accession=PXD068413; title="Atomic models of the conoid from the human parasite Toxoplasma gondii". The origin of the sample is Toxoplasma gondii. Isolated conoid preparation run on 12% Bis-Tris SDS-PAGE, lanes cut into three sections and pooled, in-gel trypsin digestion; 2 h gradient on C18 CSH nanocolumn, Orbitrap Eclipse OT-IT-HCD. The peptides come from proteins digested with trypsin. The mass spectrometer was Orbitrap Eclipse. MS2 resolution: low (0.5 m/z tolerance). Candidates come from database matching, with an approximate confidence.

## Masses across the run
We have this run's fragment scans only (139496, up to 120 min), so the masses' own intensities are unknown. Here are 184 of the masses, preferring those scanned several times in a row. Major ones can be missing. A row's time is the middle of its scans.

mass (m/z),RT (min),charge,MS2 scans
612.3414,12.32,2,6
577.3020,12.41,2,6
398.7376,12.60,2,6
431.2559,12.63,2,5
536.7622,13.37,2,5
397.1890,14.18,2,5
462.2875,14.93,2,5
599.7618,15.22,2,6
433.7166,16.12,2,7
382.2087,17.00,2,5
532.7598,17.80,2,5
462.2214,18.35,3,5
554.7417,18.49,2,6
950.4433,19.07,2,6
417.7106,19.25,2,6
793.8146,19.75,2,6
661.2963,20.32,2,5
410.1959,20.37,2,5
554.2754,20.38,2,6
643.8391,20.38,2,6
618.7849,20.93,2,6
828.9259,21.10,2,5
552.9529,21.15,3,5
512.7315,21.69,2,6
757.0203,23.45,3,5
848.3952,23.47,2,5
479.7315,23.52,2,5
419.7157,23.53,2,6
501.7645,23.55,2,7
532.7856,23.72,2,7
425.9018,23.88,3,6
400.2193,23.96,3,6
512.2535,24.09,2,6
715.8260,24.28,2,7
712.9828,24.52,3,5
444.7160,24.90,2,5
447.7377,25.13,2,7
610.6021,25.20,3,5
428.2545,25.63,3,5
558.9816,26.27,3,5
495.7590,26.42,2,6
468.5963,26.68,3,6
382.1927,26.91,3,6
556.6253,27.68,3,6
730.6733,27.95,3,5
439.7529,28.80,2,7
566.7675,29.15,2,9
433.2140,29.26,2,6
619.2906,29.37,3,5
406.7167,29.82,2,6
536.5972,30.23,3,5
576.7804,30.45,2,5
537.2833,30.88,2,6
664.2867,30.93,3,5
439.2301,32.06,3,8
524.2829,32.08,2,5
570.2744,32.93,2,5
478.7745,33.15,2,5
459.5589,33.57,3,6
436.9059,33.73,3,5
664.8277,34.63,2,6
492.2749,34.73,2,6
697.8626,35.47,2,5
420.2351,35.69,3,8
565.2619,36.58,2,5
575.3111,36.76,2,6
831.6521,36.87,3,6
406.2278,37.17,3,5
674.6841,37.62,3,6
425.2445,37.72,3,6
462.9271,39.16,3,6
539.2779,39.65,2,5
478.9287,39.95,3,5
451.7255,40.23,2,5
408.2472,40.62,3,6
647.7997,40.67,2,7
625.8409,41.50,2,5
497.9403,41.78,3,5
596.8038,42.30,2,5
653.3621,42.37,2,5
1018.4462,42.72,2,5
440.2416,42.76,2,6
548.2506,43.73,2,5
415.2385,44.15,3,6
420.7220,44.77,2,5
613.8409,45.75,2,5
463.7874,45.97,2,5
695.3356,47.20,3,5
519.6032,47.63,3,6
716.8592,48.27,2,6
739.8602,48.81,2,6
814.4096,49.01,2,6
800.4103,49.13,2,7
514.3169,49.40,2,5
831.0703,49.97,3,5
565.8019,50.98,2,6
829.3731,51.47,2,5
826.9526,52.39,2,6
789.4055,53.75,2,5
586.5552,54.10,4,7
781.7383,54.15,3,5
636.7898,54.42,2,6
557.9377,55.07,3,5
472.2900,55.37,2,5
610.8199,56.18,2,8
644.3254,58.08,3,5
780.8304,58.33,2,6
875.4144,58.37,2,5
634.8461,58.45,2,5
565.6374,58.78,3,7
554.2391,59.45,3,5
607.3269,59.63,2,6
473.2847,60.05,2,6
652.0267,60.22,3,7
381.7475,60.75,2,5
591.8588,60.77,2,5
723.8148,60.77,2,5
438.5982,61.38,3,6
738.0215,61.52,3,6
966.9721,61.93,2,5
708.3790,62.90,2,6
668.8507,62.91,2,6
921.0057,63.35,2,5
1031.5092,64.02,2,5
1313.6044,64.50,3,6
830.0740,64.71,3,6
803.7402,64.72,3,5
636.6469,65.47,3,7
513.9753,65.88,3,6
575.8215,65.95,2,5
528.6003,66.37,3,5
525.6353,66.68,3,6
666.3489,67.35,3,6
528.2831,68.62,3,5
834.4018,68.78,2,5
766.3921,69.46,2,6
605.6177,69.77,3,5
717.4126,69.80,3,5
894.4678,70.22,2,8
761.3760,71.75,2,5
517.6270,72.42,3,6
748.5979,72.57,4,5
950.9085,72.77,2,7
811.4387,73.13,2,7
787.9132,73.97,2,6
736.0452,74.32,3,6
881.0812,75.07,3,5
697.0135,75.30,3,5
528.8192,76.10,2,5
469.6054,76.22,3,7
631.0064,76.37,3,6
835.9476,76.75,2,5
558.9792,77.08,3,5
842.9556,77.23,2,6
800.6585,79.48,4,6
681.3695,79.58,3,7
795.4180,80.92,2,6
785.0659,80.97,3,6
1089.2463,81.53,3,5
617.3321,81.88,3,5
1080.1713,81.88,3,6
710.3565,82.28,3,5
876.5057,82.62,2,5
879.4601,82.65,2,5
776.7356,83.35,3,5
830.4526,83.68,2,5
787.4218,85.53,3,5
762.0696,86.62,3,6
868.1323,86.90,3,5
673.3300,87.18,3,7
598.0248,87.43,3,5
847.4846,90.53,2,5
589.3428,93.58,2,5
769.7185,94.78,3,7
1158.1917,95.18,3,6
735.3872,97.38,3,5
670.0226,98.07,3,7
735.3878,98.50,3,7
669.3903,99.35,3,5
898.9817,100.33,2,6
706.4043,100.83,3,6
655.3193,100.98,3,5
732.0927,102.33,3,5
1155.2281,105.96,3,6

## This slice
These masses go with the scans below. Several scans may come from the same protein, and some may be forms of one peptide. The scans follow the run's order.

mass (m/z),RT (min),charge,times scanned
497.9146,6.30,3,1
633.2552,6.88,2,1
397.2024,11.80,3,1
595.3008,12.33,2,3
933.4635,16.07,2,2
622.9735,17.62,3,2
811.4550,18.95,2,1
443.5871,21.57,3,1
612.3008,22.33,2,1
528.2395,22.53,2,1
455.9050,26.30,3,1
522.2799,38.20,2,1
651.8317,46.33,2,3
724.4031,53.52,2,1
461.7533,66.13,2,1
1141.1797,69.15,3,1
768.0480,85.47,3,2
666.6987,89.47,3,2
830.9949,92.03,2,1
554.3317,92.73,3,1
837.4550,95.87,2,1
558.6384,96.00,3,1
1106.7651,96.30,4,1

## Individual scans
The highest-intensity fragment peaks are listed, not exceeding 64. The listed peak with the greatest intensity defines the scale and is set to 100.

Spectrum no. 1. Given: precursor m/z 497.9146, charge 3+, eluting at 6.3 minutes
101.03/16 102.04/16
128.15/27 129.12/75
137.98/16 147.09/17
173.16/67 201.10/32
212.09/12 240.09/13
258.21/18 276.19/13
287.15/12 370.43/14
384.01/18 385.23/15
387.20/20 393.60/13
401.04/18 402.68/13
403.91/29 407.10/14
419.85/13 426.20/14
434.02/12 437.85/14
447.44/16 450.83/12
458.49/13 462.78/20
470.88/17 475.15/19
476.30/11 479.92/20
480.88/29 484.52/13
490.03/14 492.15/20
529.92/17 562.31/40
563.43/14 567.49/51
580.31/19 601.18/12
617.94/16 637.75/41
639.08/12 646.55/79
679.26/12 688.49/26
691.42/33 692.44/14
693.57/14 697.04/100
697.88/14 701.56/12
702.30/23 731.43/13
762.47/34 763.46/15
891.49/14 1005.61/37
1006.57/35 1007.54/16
Peak identities: [(147.09, "y1+ +K"), (276.19, "y2+ +E"), (475.15, "y4+ +AQ"), (562.31, "y5+ +S"), (691.42, "y6+ +E"), (762.47, "y7+ +A"), (891.49, "y8+ +E"), (1005.61, "y9+ +N"), (567.49, "y10++ +K"), (617.94, "y11++ +T"), (646.55, "y12++ +G"), (697.04, "y13++ +T"), (201.10, "b2+ +VT"), (258.21, "b3+ +G"), (601.18, "b6+ +TKN"), (129.12, "y1-H2O+"), (387.20, "y3-NH3+"), (240.09, "b3-H2O+"), (173.16, "a2+"), (492.15, "precursor-H2O+++"), (563.43, "y5+ iso1"), (692.44, "y6+ iso1"), (763.46, "y7+ iso1")]
Potential peptides:
* VTGTKNEAESAQEK - 99%

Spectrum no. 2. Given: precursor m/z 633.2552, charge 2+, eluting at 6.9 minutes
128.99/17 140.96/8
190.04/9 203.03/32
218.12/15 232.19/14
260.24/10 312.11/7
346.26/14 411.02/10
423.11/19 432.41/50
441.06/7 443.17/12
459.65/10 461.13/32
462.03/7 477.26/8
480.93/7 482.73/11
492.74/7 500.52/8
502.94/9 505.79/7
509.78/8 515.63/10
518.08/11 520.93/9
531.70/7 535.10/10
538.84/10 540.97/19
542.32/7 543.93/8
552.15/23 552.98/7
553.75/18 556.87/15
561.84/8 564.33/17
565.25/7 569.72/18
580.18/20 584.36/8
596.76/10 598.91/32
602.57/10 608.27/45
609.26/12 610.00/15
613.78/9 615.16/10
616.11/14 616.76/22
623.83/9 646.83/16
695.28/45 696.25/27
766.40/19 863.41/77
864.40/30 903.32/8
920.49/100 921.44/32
Peak identities: [(232.19, "y2+ +GR"), (608.27, "y5+ +SC[Carbamidomethyl]E"), (695.28, "y6+ +S"), (766.40, "y7+ +A"), (863.41, "y8+ +P"), (432.41, "y8++"), (920.49, "y9+ +G"), (461.13, "y9++"), (540.97, "y10++ +C[Carbamidomethyl]"), (128.99, "b2+ +GA"), (346.26, "b4+ +GC[Carbamidomethyl]"), (531.70, "y10-H2O++"), (609.26, "y5+ iso1"), (696.25, "y6+ iso1"), (864.40, "y8+ iso1"), (921.44, "y9+ iso1")]
Potential peptides:
* GAGC[Carbamidomethyl]GPASSC[Carbamidomethyl]EGR - 99%

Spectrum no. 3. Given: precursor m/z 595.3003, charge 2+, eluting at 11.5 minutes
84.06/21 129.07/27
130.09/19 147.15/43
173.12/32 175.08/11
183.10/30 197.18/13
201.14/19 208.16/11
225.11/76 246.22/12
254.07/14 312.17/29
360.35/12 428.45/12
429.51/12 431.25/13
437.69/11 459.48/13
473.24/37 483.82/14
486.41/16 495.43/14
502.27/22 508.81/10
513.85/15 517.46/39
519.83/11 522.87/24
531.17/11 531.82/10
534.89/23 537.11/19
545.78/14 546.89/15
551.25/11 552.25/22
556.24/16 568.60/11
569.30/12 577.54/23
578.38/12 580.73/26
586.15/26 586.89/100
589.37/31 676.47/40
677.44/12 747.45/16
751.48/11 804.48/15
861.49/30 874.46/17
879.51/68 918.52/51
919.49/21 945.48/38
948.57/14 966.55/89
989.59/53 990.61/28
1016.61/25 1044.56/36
Peak identities: [(175.08, "y1+ +R"), (360.35, "y3+ +GQ"), (502.27, "y5+ +AA"), (589.37, "y6+ +S"), (676.47, "y7+ +S"), (747.45, "y8+ +A"), (804.48, "y9+ +G"), (861.49, "y10+ +G"), (918.52, "y11+ +G"), (989.59, "y12+ +A"), (495.43, "y12++"), (201.14, "b2+ +VT"), (183.10, "b2-H2O+"), (173.12, "a2+"), (431.25, "y4+ or y10++"), (677.44, "y7+ iso1"), (919.49, "y11+ iso1"), (990.61, "y12+ iso1")]
Potential peptides:
* VTAGGGASSAAGQR - 99%

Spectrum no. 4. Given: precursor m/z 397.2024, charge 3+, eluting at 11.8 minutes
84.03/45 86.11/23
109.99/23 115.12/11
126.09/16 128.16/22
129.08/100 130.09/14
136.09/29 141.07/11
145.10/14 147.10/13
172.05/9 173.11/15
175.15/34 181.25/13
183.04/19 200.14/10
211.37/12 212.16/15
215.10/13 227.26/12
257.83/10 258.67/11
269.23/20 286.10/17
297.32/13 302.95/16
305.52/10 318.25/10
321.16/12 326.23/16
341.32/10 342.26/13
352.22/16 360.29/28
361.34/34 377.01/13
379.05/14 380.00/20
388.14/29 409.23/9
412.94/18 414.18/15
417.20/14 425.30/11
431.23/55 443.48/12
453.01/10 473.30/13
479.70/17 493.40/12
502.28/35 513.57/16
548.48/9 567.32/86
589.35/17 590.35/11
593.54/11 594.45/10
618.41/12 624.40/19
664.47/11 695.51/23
The same neutral mass as scan 3, at another charge and at about the same time. Shared peaks include scan 3's y1+, y3+, y5+ and y6+.
Peak identities: [(175.15, "y1+ +R"), (360.29, "y3+ +GQ"), (431.23, "y4+ +A"), (502.28, "y5+ +A"), (589.35, "y6+ +S"), (257.83, "b7++"), (173.11, "a2+")]
Potential peptides:
* VTAGGGASSAAGQR - 99%

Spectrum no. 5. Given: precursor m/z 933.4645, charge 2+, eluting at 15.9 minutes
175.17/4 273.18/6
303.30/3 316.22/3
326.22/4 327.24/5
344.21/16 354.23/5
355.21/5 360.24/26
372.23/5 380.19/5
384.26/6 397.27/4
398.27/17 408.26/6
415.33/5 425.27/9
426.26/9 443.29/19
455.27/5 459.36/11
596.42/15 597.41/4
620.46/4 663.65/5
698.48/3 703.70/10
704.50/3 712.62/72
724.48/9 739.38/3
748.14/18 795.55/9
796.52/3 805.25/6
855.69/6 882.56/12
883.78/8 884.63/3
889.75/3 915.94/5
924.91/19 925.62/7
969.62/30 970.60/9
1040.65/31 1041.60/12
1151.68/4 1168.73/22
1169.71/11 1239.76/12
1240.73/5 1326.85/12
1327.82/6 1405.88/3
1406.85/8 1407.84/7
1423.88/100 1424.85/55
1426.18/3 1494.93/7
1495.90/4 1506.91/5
Peak identities: [(175.17, "y1+ +R"), (303.30, "y3+ +GA"), (360.24, "y4+ +G"), (459.36, "y5+ +V"), (596.42, "y6+ +H"), (724.48, "y7+ +Q"), (795.55, "y8+ +A"), (882.56, "y9+ +S"), (969.62, "y10+ +S"), (1040.65, "y11+ +A"), (1168.73, "y12+ +Q"), (1239.76, "y13+ +A"), (620.46, "y13++"), (1326.85, "y14+ +S"), (1423.88, "y15+ +P"), (712.62, "y15++"), (1494.93, "y16+ +A"), (748.14, "y16++"), (805.25, "y17++ +N"), (855.69, "y18++ +T"), (372.23, "b4+"), (443.29, "b5+ +A"), (698.48, "b8+ +PSA"), (1506.91, "b16+"), (1151.68, "y12-NH3+"), (1405.88, "y15-H2O+"), (1406.85, "y15-NH3+"), (703.70, "y15-H2O++"), (354.23, "b4-H2O+"), (425.27, "b5-H2O+"), (426.26, "b5-NH3+"), (344.21, "a4+"), (415.33, "a5+"), (924.91, "precursor-H2O++"), (597.41, "y6+ iso1"), (796.52, "y8+ iso1"), (970.60, "y10+ iso1"), (1041.60, "y11+ iso1"), (1169.71, "y12+ iso1"), (1240.73, "y13+ iso1"), (1327.82, "y14+ iso1"), (1424.85, "y15+ iso1"), (1495.90, "y16+ iso1")]
Potential peptides:
* VGTNAPSAQASSAQHVGGAR - 99%

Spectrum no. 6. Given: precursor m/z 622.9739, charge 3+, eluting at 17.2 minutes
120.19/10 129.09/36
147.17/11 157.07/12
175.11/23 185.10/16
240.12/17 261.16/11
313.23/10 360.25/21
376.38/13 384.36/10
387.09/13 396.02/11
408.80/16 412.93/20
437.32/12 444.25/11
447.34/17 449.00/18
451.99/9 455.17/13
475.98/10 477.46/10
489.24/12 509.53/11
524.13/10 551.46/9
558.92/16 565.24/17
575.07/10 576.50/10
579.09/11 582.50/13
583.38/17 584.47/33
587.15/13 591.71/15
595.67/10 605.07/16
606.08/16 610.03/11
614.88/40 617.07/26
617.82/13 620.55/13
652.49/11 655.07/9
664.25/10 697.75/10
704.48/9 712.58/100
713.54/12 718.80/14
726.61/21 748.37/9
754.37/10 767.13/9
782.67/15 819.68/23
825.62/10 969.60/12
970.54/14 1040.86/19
Relative to scan 5, the neutral mass is about 0.99 Da heavier. Shared peaks include scan 5's y1+, y4+, y10+, y13++ and y15++.
Peak identities: [(175.11, "y1+ +R"), (360.25, "y4+ +GGA"), (969.60, "y10+"), (620.55, "y13++ +AQA"), (664.25, "y14++ +S"), (712.58, "y15++ +P"), (444.25, "b5+"), (754.37, "b16++"), (240.12, "b3-H2O+"), (129.09, "a2+"), (157.07, "b2+ or y1-H2O+"), (617.07, "precursor-H2O+++")]
Potential peptides:
* VGTN[Deamidated]APSAQASSAQHVGGAR - 75%
* VGTNAPSAQ[Deamidated]ASSAQHVGGAR - 10%
* VGTNAPSAQASSAQ[Deamidated]HVGGAR - 5%
The fragments leave the site open.

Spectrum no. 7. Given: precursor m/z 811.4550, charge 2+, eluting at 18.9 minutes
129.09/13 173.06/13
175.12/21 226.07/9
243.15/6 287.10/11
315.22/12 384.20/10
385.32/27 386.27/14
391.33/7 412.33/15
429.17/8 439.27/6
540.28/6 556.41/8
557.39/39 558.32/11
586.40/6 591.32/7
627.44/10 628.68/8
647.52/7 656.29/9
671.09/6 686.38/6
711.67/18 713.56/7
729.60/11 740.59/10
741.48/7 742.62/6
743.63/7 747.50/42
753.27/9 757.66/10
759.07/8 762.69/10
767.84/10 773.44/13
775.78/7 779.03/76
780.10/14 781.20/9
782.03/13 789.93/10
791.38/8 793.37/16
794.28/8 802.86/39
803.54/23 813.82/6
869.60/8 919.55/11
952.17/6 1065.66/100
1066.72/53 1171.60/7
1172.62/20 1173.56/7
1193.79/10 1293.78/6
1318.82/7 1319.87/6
Peak identities: [(175.12, "y1+ +R"), (556.41, "y5+"), (627.44, "y6+ +A"), (740.59, "y7+ +I"), (869.60, "y8+ +E"), (1065.66, "y10+ +PV"), (1193.79, "y11+ +K"), (747.50, "y14++ +GEN"), (315.22, "b3+ +KGE"), (429.17, "b4+ +N"), (557.39, "b5+ +K"), (412.33, "b4-NH3+"), (540.28, "b5-NH3+"), (287.10, "a3+"), (802.86, "precursor-H2O++"), (558.32, "b5+ iso1")]
Potential peptides:
* KGENKPVEIAPNVAR - 99%

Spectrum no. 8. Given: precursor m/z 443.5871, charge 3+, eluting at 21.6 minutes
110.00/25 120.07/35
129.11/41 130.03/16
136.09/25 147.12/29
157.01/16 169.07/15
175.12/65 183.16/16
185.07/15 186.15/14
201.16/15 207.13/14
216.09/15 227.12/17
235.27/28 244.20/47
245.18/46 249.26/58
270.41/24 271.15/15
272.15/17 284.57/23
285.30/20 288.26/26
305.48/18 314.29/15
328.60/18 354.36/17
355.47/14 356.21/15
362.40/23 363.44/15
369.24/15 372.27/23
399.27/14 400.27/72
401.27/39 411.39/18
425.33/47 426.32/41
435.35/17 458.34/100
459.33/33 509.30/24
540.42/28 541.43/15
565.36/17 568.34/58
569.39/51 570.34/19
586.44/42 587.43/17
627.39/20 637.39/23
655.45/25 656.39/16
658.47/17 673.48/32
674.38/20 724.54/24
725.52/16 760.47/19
Peak identities: [(175.12, "y1+ +R"), (288.26, "y2+ +L"), (458.34, "y4+ +GI"), (586.44, "y5+ +Q"), (673.48, "y6+ +S"), (760.47, "y7+ +S"), (244.20, "b2+ +SR"), (400.27, "b4+ +GV"), (249.26, "b5++ +P"), (568.34, "b6+ +A"), (227.12, "b2-NH3+"), (637.39, "b7-H2O+"), (655.45, "b7+ or y6-H2O+"), (459.33, "y4+ iso1"), (587.43, "y5+ iso1")]
Potential peptides:
* SRGVPASSQGILR isolated at M+1 - 99%

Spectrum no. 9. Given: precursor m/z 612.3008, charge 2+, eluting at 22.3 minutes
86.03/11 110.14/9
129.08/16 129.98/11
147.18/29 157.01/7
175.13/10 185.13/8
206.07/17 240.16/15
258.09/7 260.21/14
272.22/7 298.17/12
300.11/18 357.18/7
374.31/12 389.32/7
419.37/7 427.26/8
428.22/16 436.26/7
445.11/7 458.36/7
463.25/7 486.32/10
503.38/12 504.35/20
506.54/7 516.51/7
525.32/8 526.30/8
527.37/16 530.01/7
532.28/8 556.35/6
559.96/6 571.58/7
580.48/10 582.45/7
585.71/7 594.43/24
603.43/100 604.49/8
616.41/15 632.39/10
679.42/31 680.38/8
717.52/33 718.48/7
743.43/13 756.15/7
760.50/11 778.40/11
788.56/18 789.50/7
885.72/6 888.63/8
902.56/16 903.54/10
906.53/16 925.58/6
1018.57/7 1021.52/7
Peak identities: [(260.21, "y2+ +LK"), (374.31, "y3+ +N"), (503.38, "y4+ +E"), (616.41, "y5+ +I"), (717.52, "y6+ +T"), (788.56, "y7+ +A"), (902.56, "y8+ +N"), (525.32, "y9++ +M[Oxidation]"), (175.13, "b2+ +SS"), (436.26, "b4+ +M[Oxidation]N"), (129.08, "y1-H2O+"), (357.18, "y3-NH3+"), (486.32, "y4-NH3+"), (157.01, "b2-H2O+"), (147.18, "y1+ or a2+"), (603.43, "precursor-H2O++"), (86.03, "L/I immonium"), (718.48, "y6+ iso1"), (789.50, "y7+ iso1"), (903.54, "y8+ iso1")]
Potential peptides:
* SSM[Oxidation]NATIENLK - 99%

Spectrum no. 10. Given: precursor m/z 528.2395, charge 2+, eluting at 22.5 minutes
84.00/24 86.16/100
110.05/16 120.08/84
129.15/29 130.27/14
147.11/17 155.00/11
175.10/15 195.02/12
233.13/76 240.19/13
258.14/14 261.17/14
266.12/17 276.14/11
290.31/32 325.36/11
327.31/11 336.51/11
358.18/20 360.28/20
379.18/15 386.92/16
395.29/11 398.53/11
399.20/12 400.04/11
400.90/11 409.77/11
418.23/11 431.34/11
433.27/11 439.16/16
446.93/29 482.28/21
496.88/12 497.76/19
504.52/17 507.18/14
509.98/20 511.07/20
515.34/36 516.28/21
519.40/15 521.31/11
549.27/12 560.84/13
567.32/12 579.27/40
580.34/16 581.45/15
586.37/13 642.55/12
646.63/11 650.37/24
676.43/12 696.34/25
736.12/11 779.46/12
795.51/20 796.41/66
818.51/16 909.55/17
Peak identities: no ion series assigned
Potential peptides: unknown

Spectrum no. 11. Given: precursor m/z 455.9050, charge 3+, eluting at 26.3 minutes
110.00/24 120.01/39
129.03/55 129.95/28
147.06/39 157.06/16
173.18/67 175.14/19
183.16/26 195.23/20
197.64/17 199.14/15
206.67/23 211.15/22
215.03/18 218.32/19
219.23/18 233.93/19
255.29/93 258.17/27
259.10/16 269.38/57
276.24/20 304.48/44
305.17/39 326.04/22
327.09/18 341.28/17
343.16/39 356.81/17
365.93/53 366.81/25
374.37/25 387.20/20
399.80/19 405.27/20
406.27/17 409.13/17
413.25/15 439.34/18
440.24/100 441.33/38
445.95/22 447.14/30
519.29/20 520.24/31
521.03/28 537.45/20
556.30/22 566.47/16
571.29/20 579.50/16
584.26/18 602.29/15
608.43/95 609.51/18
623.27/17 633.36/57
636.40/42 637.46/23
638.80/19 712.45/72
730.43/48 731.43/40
Peak identities: [(147.06, "y1+ +K"), (276.24, "y2+ +E"), (405.27, "y3+ +E"), (520.24, "y4+ +D"), (633.36, "y5+ +L"), (730.43, "y6+ +P"), (365.93, "y6++"), (343.16, "b3+ +ADR"), (440.24, "b4+ +P"), (269.38, "b5++ +P"), (636.40, "b6+ +V"), (258.17, "y2-H2O+"), (387.20, "y3-H2O+"), (519.29, "b5-H2O+"), (441.33, "b4+ iso1"), (637.46, "b6+ iso1")]
Potential peptides:
* ADRPPVPLDEEK - 99%

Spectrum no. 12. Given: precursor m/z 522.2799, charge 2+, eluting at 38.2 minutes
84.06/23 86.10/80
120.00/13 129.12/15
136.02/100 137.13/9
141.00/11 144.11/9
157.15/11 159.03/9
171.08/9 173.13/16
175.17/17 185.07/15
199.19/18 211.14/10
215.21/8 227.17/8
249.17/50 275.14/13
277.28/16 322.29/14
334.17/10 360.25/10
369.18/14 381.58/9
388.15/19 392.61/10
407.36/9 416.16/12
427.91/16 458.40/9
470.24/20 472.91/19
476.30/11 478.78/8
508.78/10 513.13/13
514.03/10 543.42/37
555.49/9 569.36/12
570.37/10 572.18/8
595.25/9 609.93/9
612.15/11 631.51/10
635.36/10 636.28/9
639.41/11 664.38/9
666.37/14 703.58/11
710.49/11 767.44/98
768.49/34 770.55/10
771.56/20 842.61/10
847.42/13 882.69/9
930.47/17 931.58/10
Peak identities: [(175.17, "y1+ +R"), (476.30, "y4+ +TSL"), (639.41, "y5+ +Y"), (710.49, "y6+ +A"), (767.44, "y7+ +G"), (930.47, "y8+ +Y"), (277.28, "b2+ +IY"), (334.17, "b3+ +G"), (157.15, "y1-H2O+"), (249.17, "a2+"), (136.02, "Y immonium"), (768.49, "y7+ iso1"), (931.58, "y8+ iso1")]
Potential peptides:
* IYGAYTSLR - 99%

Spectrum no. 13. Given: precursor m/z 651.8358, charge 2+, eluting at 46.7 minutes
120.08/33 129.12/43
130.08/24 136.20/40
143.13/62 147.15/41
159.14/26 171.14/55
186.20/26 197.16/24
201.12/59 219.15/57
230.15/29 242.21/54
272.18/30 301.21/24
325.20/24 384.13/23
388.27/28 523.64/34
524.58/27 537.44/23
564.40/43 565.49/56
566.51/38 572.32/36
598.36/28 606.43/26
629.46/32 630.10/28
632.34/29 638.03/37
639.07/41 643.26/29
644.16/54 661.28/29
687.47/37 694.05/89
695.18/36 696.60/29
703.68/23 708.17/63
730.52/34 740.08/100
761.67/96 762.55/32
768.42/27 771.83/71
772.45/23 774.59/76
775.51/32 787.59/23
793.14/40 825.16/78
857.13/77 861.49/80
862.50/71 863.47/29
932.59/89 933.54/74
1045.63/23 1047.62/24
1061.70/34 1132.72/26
Peak identities: [(388.27, "y4+"), (572.32, "y6+ +AL"), (687.47, "y7+ +D"), (774.59, "y8+ +S"), (861.49, "y9+ +S"), (932.59, "y10+ +A"), (1061.70, "y11+ +E"), (1132.72, "y12+ +A"), (171.14, "b2+ +GL"), (242.21, "b3+ +A"), (598.36, "b7-H2O+"), (143.13, "a2+"), (775.51, "y8+ iso1")]
Potential peptides:
* GLAEASSDALAAAR - 99%

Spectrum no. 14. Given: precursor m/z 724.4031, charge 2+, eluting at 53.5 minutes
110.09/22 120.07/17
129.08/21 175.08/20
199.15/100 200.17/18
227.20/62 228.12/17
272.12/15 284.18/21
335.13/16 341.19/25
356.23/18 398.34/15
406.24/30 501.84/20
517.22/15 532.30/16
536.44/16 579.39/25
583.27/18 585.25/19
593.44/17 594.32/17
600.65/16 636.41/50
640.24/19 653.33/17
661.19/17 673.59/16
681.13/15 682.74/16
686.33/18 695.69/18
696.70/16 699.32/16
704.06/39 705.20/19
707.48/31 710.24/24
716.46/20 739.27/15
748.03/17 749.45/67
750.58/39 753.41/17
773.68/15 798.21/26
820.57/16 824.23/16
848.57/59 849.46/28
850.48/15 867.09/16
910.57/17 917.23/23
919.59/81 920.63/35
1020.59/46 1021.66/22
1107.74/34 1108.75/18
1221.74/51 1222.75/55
Peak identities: [(335.13, "y3+ +TSK"), (406.24, "y4+ +A"), (636.41, "y6+ +TE"), (749.45, "y7+ +I"), (848.57, "y8+ +V"), (919.59, "y9+ +A"), (1020.59, "y10+ +T"), (1107.74, "y11+ +S"), (1221.74, "y12+ +N"), (227.20, "b2+ +IL"), (341.19, "b3+ +N"), (699.32, "b7+"), (129.08, "y1-H2O+"), (583.27, "b6-NH3+"), (199.15, "a2+"), (750.58, "y7+ iso1"), (849.46, "y8+ iso1"), (920.63, "y9+ iso1"), (1021.66, "y10+ iso1"), (1108.75, "y11+ iso1")]
Potential peptides:
* ILNSTAVITEATSK - 99%

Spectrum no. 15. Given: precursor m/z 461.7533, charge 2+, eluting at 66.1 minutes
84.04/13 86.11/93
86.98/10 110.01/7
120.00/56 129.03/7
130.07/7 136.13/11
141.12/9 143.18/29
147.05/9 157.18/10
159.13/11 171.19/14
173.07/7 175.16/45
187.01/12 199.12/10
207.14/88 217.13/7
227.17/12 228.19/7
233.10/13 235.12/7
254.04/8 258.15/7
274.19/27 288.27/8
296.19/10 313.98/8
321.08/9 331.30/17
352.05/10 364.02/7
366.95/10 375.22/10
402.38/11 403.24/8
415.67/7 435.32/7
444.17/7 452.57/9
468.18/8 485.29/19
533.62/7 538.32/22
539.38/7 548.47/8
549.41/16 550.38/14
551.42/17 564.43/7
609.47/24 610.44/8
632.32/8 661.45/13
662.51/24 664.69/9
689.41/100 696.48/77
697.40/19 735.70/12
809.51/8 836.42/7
Peak identities: [(175.16, "y1+ +R"), (288.27, "y2+ +L"), (375.22, "y3+ +S"), (538.32, "y4+ +Y"), (609.47, "y5+ +A"), (696.48, "y6+ +S"), (809.51, "y7+ +L"), (227.17, "b2+ +[Acetyl]-AL"), (157.18, "y1-H2O+"), (296.19, "b3-H2O+"), (199.12, "a2+"), (136.13, "Y immonium"), (539.38, "y4+ iso1"), (610.44, "y5+ iso1"), (697.40, "y6+ iso1")]
Potential peptides:
* [Acetyl]-ALSAYSLR - 99%

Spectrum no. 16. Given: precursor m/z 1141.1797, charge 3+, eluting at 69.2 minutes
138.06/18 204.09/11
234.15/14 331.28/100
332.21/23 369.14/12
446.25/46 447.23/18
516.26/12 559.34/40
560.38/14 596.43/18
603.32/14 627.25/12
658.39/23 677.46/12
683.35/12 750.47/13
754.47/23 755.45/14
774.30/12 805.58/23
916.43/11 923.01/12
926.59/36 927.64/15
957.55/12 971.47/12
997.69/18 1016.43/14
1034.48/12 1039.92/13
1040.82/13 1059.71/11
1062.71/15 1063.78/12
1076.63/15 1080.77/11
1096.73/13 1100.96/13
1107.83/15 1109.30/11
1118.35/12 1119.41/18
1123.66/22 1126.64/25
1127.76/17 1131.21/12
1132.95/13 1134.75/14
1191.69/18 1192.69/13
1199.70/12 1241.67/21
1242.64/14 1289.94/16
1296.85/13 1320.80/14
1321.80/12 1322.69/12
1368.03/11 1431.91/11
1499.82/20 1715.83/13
Peak identities: [(234.15, "y2+ +SK"), (331.28, "y3+ +P"), (446.25, "y4+ +D"), (559.34, "y5+ +L"), (658.39, "y6+ +V"), (805.58, "y7+ +F"), (1062.71, "y9+ +EQ"), (1191.69, "y10+ +E"), (1320.80, "y11+ +E"), (596.43, "b6+"), (683.35, "b7+ +S"), (754.47, "b8+ +A"), (926.59, "b10+ +GD"), (997.69, "b11+ +A"), (1126.64, "b12+ +E"), (1241.67, "b13+ +D"), (1499.82, "b15+ +EE"), (750.47, "b15++"), (1715.83, "b17+ +SE"), (923.01, "b18++ +E"), (1431.91, "b26++"), (447.23, "y4+ iso1"), (560.38, "y5+ iso1"), (755.45, "b8+ iso1"), (927.64, "b10+ iso1"), (1063.78, "y9+ iso1"), (1127.76, "b12+ iso1"), (1192.69, "y10+ iso1"), (1242.64, "b13+ iso1"), (1321.80, "y11+ iso1")]
Potential peptides:
* RPTAGISAGDAEDEESEEQQEEEQFVLDPSK isolated at M+1 - 99%

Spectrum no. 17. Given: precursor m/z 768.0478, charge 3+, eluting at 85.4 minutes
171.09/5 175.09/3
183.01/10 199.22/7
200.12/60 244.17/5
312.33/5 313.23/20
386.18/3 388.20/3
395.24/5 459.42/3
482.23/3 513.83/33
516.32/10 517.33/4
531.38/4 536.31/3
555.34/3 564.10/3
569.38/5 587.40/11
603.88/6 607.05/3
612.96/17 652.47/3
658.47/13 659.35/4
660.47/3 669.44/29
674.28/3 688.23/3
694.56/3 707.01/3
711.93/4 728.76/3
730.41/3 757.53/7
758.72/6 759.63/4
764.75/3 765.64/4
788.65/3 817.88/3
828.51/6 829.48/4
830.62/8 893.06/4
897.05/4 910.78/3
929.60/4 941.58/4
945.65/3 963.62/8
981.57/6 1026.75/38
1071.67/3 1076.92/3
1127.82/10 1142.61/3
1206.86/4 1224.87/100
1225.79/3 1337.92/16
Peak identities: [(175.09, "y1+ +R"), (388.20, "y4+ +AAA"), (459.42, "y5+ +A"), (516.32, "y6+ +G"), (587.40, "y7+ +A"), (658.47, "y8+ +A"), (757.53, "y9+ +V"), (828.51, "y10+ +A"), (929.60, "y11+ +T"), (981.57, "y20++"), (171.09, "b2+ +GL"), (1071.67, "b10+"), (1142.61, "b11+ +A"), (569.38, "y7-H2O+"), (313.23, "a4+"), (517.33, "y6+ iso1"), (659.35, "y8+ iso1"), (829.48, "y10+ iso1")]
Potential peptides:
* GLIGDC[Carbamidomethyl]DLQVAC[Carbamidomethyl]ATAVAAGAAAAR - 90%

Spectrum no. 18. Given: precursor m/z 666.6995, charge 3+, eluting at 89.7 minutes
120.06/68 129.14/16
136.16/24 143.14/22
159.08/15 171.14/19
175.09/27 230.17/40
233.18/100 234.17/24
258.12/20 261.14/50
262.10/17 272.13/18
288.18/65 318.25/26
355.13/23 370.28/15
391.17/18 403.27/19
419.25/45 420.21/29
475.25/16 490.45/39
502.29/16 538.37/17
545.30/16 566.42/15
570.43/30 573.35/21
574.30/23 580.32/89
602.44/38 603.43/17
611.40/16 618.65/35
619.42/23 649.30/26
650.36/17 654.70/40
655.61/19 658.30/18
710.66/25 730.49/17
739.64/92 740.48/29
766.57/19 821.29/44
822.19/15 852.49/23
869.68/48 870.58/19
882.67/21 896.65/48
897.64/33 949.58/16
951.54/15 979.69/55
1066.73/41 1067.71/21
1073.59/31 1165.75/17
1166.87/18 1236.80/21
Peak identities: [(175.09, "y1+ +R"), (288.18, "y2+ +L"), (403.27, "y3+ +D"), (602.44, "y5+ +AQ"), (370.28, "y6++ +H"), (852.49, "y7+ +L"), (951.54, "y8+ +V"), (1066.73, "y9+ +D"), (1165.75, "y10+ +V"), (1236.80, "y11+ +A"), (618.65, "y11++"), (654.70, "y12++ +A"), (821.29, "y15++ +YGL"), (869.68, "y16++ +P"), (580.32, "y16+++"), (261.14, "b2+ +FL"), (233.18, "a2+"), (739.64, "y14++ or y6+"), (120.06, "F immonium"), (136.16, "Y immonium"), (603.43, "y5+ iso1"), (1067.71, "y9+ iso1")]
Potential peptides:
* FLPYGLAAVDVLHAQDLR - 99%

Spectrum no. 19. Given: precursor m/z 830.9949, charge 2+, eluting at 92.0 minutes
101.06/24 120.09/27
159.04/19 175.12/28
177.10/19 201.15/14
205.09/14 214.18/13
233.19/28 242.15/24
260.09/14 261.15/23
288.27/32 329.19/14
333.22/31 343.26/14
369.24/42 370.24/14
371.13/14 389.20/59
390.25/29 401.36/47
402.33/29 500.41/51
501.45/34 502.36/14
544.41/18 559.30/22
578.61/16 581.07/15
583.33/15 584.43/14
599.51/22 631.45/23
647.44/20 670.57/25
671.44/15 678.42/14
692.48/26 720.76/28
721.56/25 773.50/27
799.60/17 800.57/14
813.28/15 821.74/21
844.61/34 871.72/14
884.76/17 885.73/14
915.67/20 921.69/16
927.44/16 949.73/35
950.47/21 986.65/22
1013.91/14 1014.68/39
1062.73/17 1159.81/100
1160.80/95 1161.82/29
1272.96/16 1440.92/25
Peak identities: [(175.12, "y1+ +R"), (369.24, "y3+ +PP"), (692.48, "y6+ +PLL"), (949.73, "y8+ +QE"), (1062.73, "y9+ +I"), (1159.81, "y10+ +P"), (261.15, "b2+ +FI"), (389.20, "b3+ +Q"), (502.36, "b4+ +L"), (599.51, "b5+ +P"), (233.19, "a2+"), (370.24, "y3+ iso1")]
Potential peptides:
* FIQLPIQEPLLPPR - 99%

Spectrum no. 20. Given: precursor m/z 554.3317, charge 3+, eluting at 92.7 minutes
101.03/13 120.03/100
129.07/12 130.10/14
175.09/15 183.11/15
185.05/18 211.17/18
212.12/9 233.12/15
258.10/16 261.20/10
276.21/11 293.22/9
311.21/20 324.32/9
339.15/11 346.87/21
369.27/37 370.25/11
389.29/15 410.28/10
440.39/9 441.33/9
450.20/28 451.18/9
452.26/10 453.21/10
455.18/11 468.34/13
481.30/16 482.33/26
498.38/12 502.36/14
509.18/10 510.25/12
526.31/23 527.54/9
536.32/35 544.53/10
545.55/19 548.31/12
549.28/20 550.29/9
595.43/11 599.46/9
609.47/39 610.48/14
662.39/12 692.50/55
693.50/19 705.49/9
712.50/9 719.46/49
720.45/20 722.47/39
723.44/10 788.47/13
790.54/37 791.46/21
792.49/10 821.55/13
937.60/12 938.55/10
The same neutral mass as scan 19, in a different charge state. Recurring here: scan 19's b2+, b3+, b4+, b5+, y1+, y3+ and y6+.
Peak identities: [(175.09, "y1+ +R"), (369.27, "y3+ +PP"), (482.33, "y4+ +L"), (595.43, "y5+ +L"), (692.50, "y6+ +P"), (346.87, "y6++"), (821.55, "y7+ +E"), (261.20, "b2+ +FI"), (389.29, "b3+ +Q"), (502.36, "b4+ +L"), (599.46, "b5+ +P"), (712.50, "b6+ +I"), (233.12, "a2+"), (120.03, "F immonium"), (370.25, "y3+ iso1"), (693.50, "y6+ iso1")]
Potential peptides:
* FIQLPIQEPLLPPR - 99%

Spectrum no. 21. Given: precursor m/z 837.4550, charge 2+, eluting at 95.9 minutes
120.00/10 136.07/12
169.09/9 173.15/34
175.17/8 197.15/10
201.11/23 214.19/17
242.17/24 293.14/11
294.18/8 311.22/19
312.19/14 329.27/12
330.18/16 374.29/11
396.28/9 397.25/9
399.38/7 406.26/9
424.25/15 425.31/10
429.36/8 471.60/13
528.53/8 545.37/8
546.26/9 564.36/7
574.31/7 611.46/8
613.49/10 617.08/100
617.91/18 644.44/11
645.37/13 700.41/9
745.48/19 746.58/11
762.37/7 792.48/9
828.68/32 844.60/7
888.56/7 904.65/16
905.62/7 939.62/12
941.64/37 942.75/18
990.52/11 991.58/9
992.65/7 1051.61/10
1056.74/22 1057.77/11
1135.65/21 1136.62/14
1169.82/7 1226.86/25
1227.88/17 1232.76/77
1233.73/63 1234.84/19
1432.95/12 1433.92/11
Peak identities: [(175.17, "y1+ +R"), (374.29, "y4+ +AAG"), (546.26, "y6+ +GD"), (645.37, "y7+ +V"), (792.48, "y8+ +F"), (939.62, "y9+ +F"), (1135.65, "y11+ +PV"), (1232.76, "y12+ +P"), (617.08, "y12++"), (1432.95, "y14+ +SL"), (242.17, "b2+ +QL"), (329.27, "b3+ +S"), (528.53, "y6-H2O+"), (311.22, "b3-H2O+"), (424.25, "b4-H2O+"), (214.19, "a2+ or y2-H2O+"), (828.68, "precursor-H2O++"), (120.00, "F immonium"), (1136.62, "y11+ iso1"), (1233.73, "y12+ iso1"), (1433.92, "y14+ iso1")]
Potential peptides:
* QLSLPPVFFVGDAAGR - 99%

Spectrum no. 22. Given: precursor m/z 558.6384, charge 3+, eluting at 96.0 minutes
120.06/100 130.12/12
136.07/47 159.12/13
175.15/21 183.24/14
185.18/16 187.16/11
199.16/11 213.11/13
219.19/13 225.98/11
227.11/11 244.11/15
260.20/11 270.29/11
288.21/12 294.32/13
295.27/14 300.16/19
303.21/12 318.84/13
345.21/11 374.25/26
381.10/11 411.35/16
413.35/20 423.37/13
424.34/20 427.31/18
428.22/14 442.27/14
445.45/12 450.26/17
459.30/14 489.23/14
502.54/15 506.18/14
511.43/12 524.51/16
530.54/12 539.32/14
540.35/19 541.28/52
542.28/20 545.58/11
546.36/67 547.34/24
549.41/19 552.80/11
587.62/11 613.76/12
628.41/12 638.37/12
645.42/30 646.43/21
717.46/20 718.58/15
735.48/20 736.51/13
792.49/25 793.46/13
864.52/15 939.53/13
Same neutral mass as scan 21, at another charge and at about the same time. Recurring here: that scan's y1+, y4+, y6+, y7+, y8+ and y9+.
Peak identities: [(175.15, "y1+ +R"), (303.21, "y3+ +AG"), (374.25, "y4+ +A"), (489.23, "y5+ +D"), (546.36, "y6+ +G"), (645.42, "y7+ +V"), (792.49, "y8+ +F"), (939.53, "y9+ +F"), (442.27, "b4+"), (539.32, "b5+ +P"), (735.48, "b7+ +PV"), (424.34, "b4-H2O+"), (864.52, "b8-H2O+"), (552.80, "precursor-H2O+++"), (120.06, "F immonium"), (547.34, "y6+ iso1"), (793.46, "y8+ iso1")]
Potential peptides:
* QLSLPPVFFVGDAAGR - 99%

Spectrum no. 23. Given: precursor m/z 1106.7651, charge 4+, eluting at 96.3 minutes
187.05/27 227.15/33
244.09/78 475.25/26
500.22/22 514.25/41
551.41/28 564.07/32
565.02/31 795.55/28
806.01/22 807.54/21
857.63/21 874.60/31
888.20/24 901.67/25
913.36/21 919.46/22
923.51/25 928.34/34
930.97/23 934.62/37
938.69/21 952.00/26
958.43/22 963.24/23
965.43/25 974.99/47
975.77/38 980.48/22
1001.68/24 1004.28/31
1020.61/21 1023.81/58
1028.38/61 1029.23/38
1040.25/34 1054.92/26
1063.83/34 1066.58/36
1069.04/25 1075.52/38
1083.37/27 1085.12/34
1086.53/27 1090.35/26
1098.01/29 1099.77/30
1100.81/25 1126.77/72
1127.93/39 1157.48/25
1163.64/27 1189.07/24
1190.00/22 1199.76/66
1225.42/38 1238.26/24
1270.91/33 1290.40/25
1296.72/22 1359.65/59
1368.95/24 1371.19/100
Peak identities: [(475.25, "y3+ +YHR"), (901.67, "y7+"), (1126.77, "y9+ +PQ"), (564.07, "y9++"), (857.63, "y22+++"), (938.69, "y24+++ +NE"), (187.05, "b2+ +DA"), (244.09, "b3+ +G"), (806.01, "b16++"), (1127.93, "y9+ iso1")]
Potential peptides:
* DAGAPETADPTADRELNEEEEEAALLDSDLEPQEILAYHR isolated at M+1 - 90%

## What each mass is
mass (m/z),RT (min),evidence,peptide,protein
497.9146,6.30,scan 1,VTGTKNEAESAQEK,SWIRM domain-containing protein (S8FBF5)
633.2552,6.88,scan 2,GAGC[Carbamidomethyl]GPASSC[Carbamidomethyl]EGR,SWIRM domain-containing protein (S8FBF5)
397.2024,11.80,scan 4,VTAGGGASSAAGQR,Protein transport protein Sec61 subunit beta (A0A125YP59)
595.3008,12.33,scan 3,VTAGGGASSAAGQR,Protein transport protein Sec61 subunit beta (A0A125YP59)
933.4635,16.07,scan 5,VGTNAPSAQASSAQHVGGAR,Protein transport protein Sec61 subunit beta (A0A125YP59)
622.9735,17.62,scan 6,VGTN[Deamidated]APSAQASSAQHVGGAR (site uncertain),Protein transport protein Sec61 subunit beta (A0A125YP59)
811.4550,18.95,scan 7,KGENKPVEIAPNVAR,SWIRM domain-containing protein (S8FBF5)
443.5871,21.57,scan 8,SRGVPASSQGILR isolated at M+1,Protein transport protein Sec61 subunit beta (A0A125YP59)
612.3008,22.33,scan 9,SSM[Oxidation]NATIENLK,Uncharacterized protein (S8F4G4)
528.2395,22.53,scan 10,unknown,-
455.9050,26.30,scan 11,ADRPPVPLDEEK,SWIRM domain-containing protein (S8FBF5)
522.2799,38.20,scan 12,IYGAYTSLR,Der1-like family protein (S8G4L3)
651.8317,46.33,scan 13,GLAEASSDALAAAR,Der1-like family protein (S8G4L3)
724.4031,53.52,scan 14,ILNSTAVITEATSK,Polynucleotide kinase 3 phosphatase (S8FC50)
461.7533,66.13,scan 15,[Acetyl]-ALSAYSLR,Uncharacterized protein (S8F4G4)
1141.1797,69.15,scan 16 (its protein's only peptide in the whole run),RPTAGISAGDAEDEESEEQQEEEQFVLDPSK isolated at M+1,Uncharacterized protein (S8GI13) (rests on one peptide)
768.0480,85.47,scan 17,GLIGDC[Carbamidomethyl]DLQVAC[Carbamidomethyl]ATAVAAGAAAAR,SWIRM domain-containing protein (S8FBF5)
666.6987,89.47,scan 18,FLPYGLAAVDVLHAQDLR,Der1-like family protein (S8G4L3)
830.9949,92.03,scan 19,FIQLPIQEPLLPPR,SWIRM domain-containing protein (S8FBF5)
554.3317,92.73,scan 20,FIQLPIQEPLLPPR,SWIRM domain-containing protein (S8FBF5)
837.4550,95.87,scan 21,QLSLPPVFFVGDAAGR,Polynucleotide kinase 3 phosphatase (S8FC50)
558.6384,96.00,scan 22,QLSLPPVFFVGDAAGR,Polynucleotide kinase 3 phosphatase (S8FC50)
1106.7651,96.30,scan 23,DAGAPETADPTADRELNEEEEEAALLDSDLEPQEILAYHR isolated at M+1,ARM repeat protein (A0A125YLM7)

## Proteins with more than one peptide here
- Scans 1, 2, 7, 11, 17, 19 and 20: 6 peptides of SWIRM domain-containing protein (TGME49_286920, S8FBF5). These scans cover residues 38-50, 158-172, 234-245, 533-546, 637-650 and 681-704 of its 780 residues.
- Scans 3, 4, 5, 6 and 8: 3 peptides of Protein transport protein Sec61 subunit beta (TGME49_211040, A0A125YP59). These scans cover residues 2-21 and 29-55 of its 99 residues.
- Scans 9 and 15: 2 peptides of Uncharacterized protein (TGME49_261475, S8F4G4). These scans cover residues 2-9 and 21-31 of its 240 residues.
- Scans 12, 13 and 18: 3 peptides of Der1-like family protein (TGME49_237460, S8G4L3). These scans cover residues 501-509, 574-587 and 647-664 of its 720 residues.
- Scans 14, 21 and 22: 2 peptides of Polynucleotide kinase 3 phosphatase (TGME49_208320, S8FC50). These scans cover residues 300-315 and 414-427 of its 703 residues.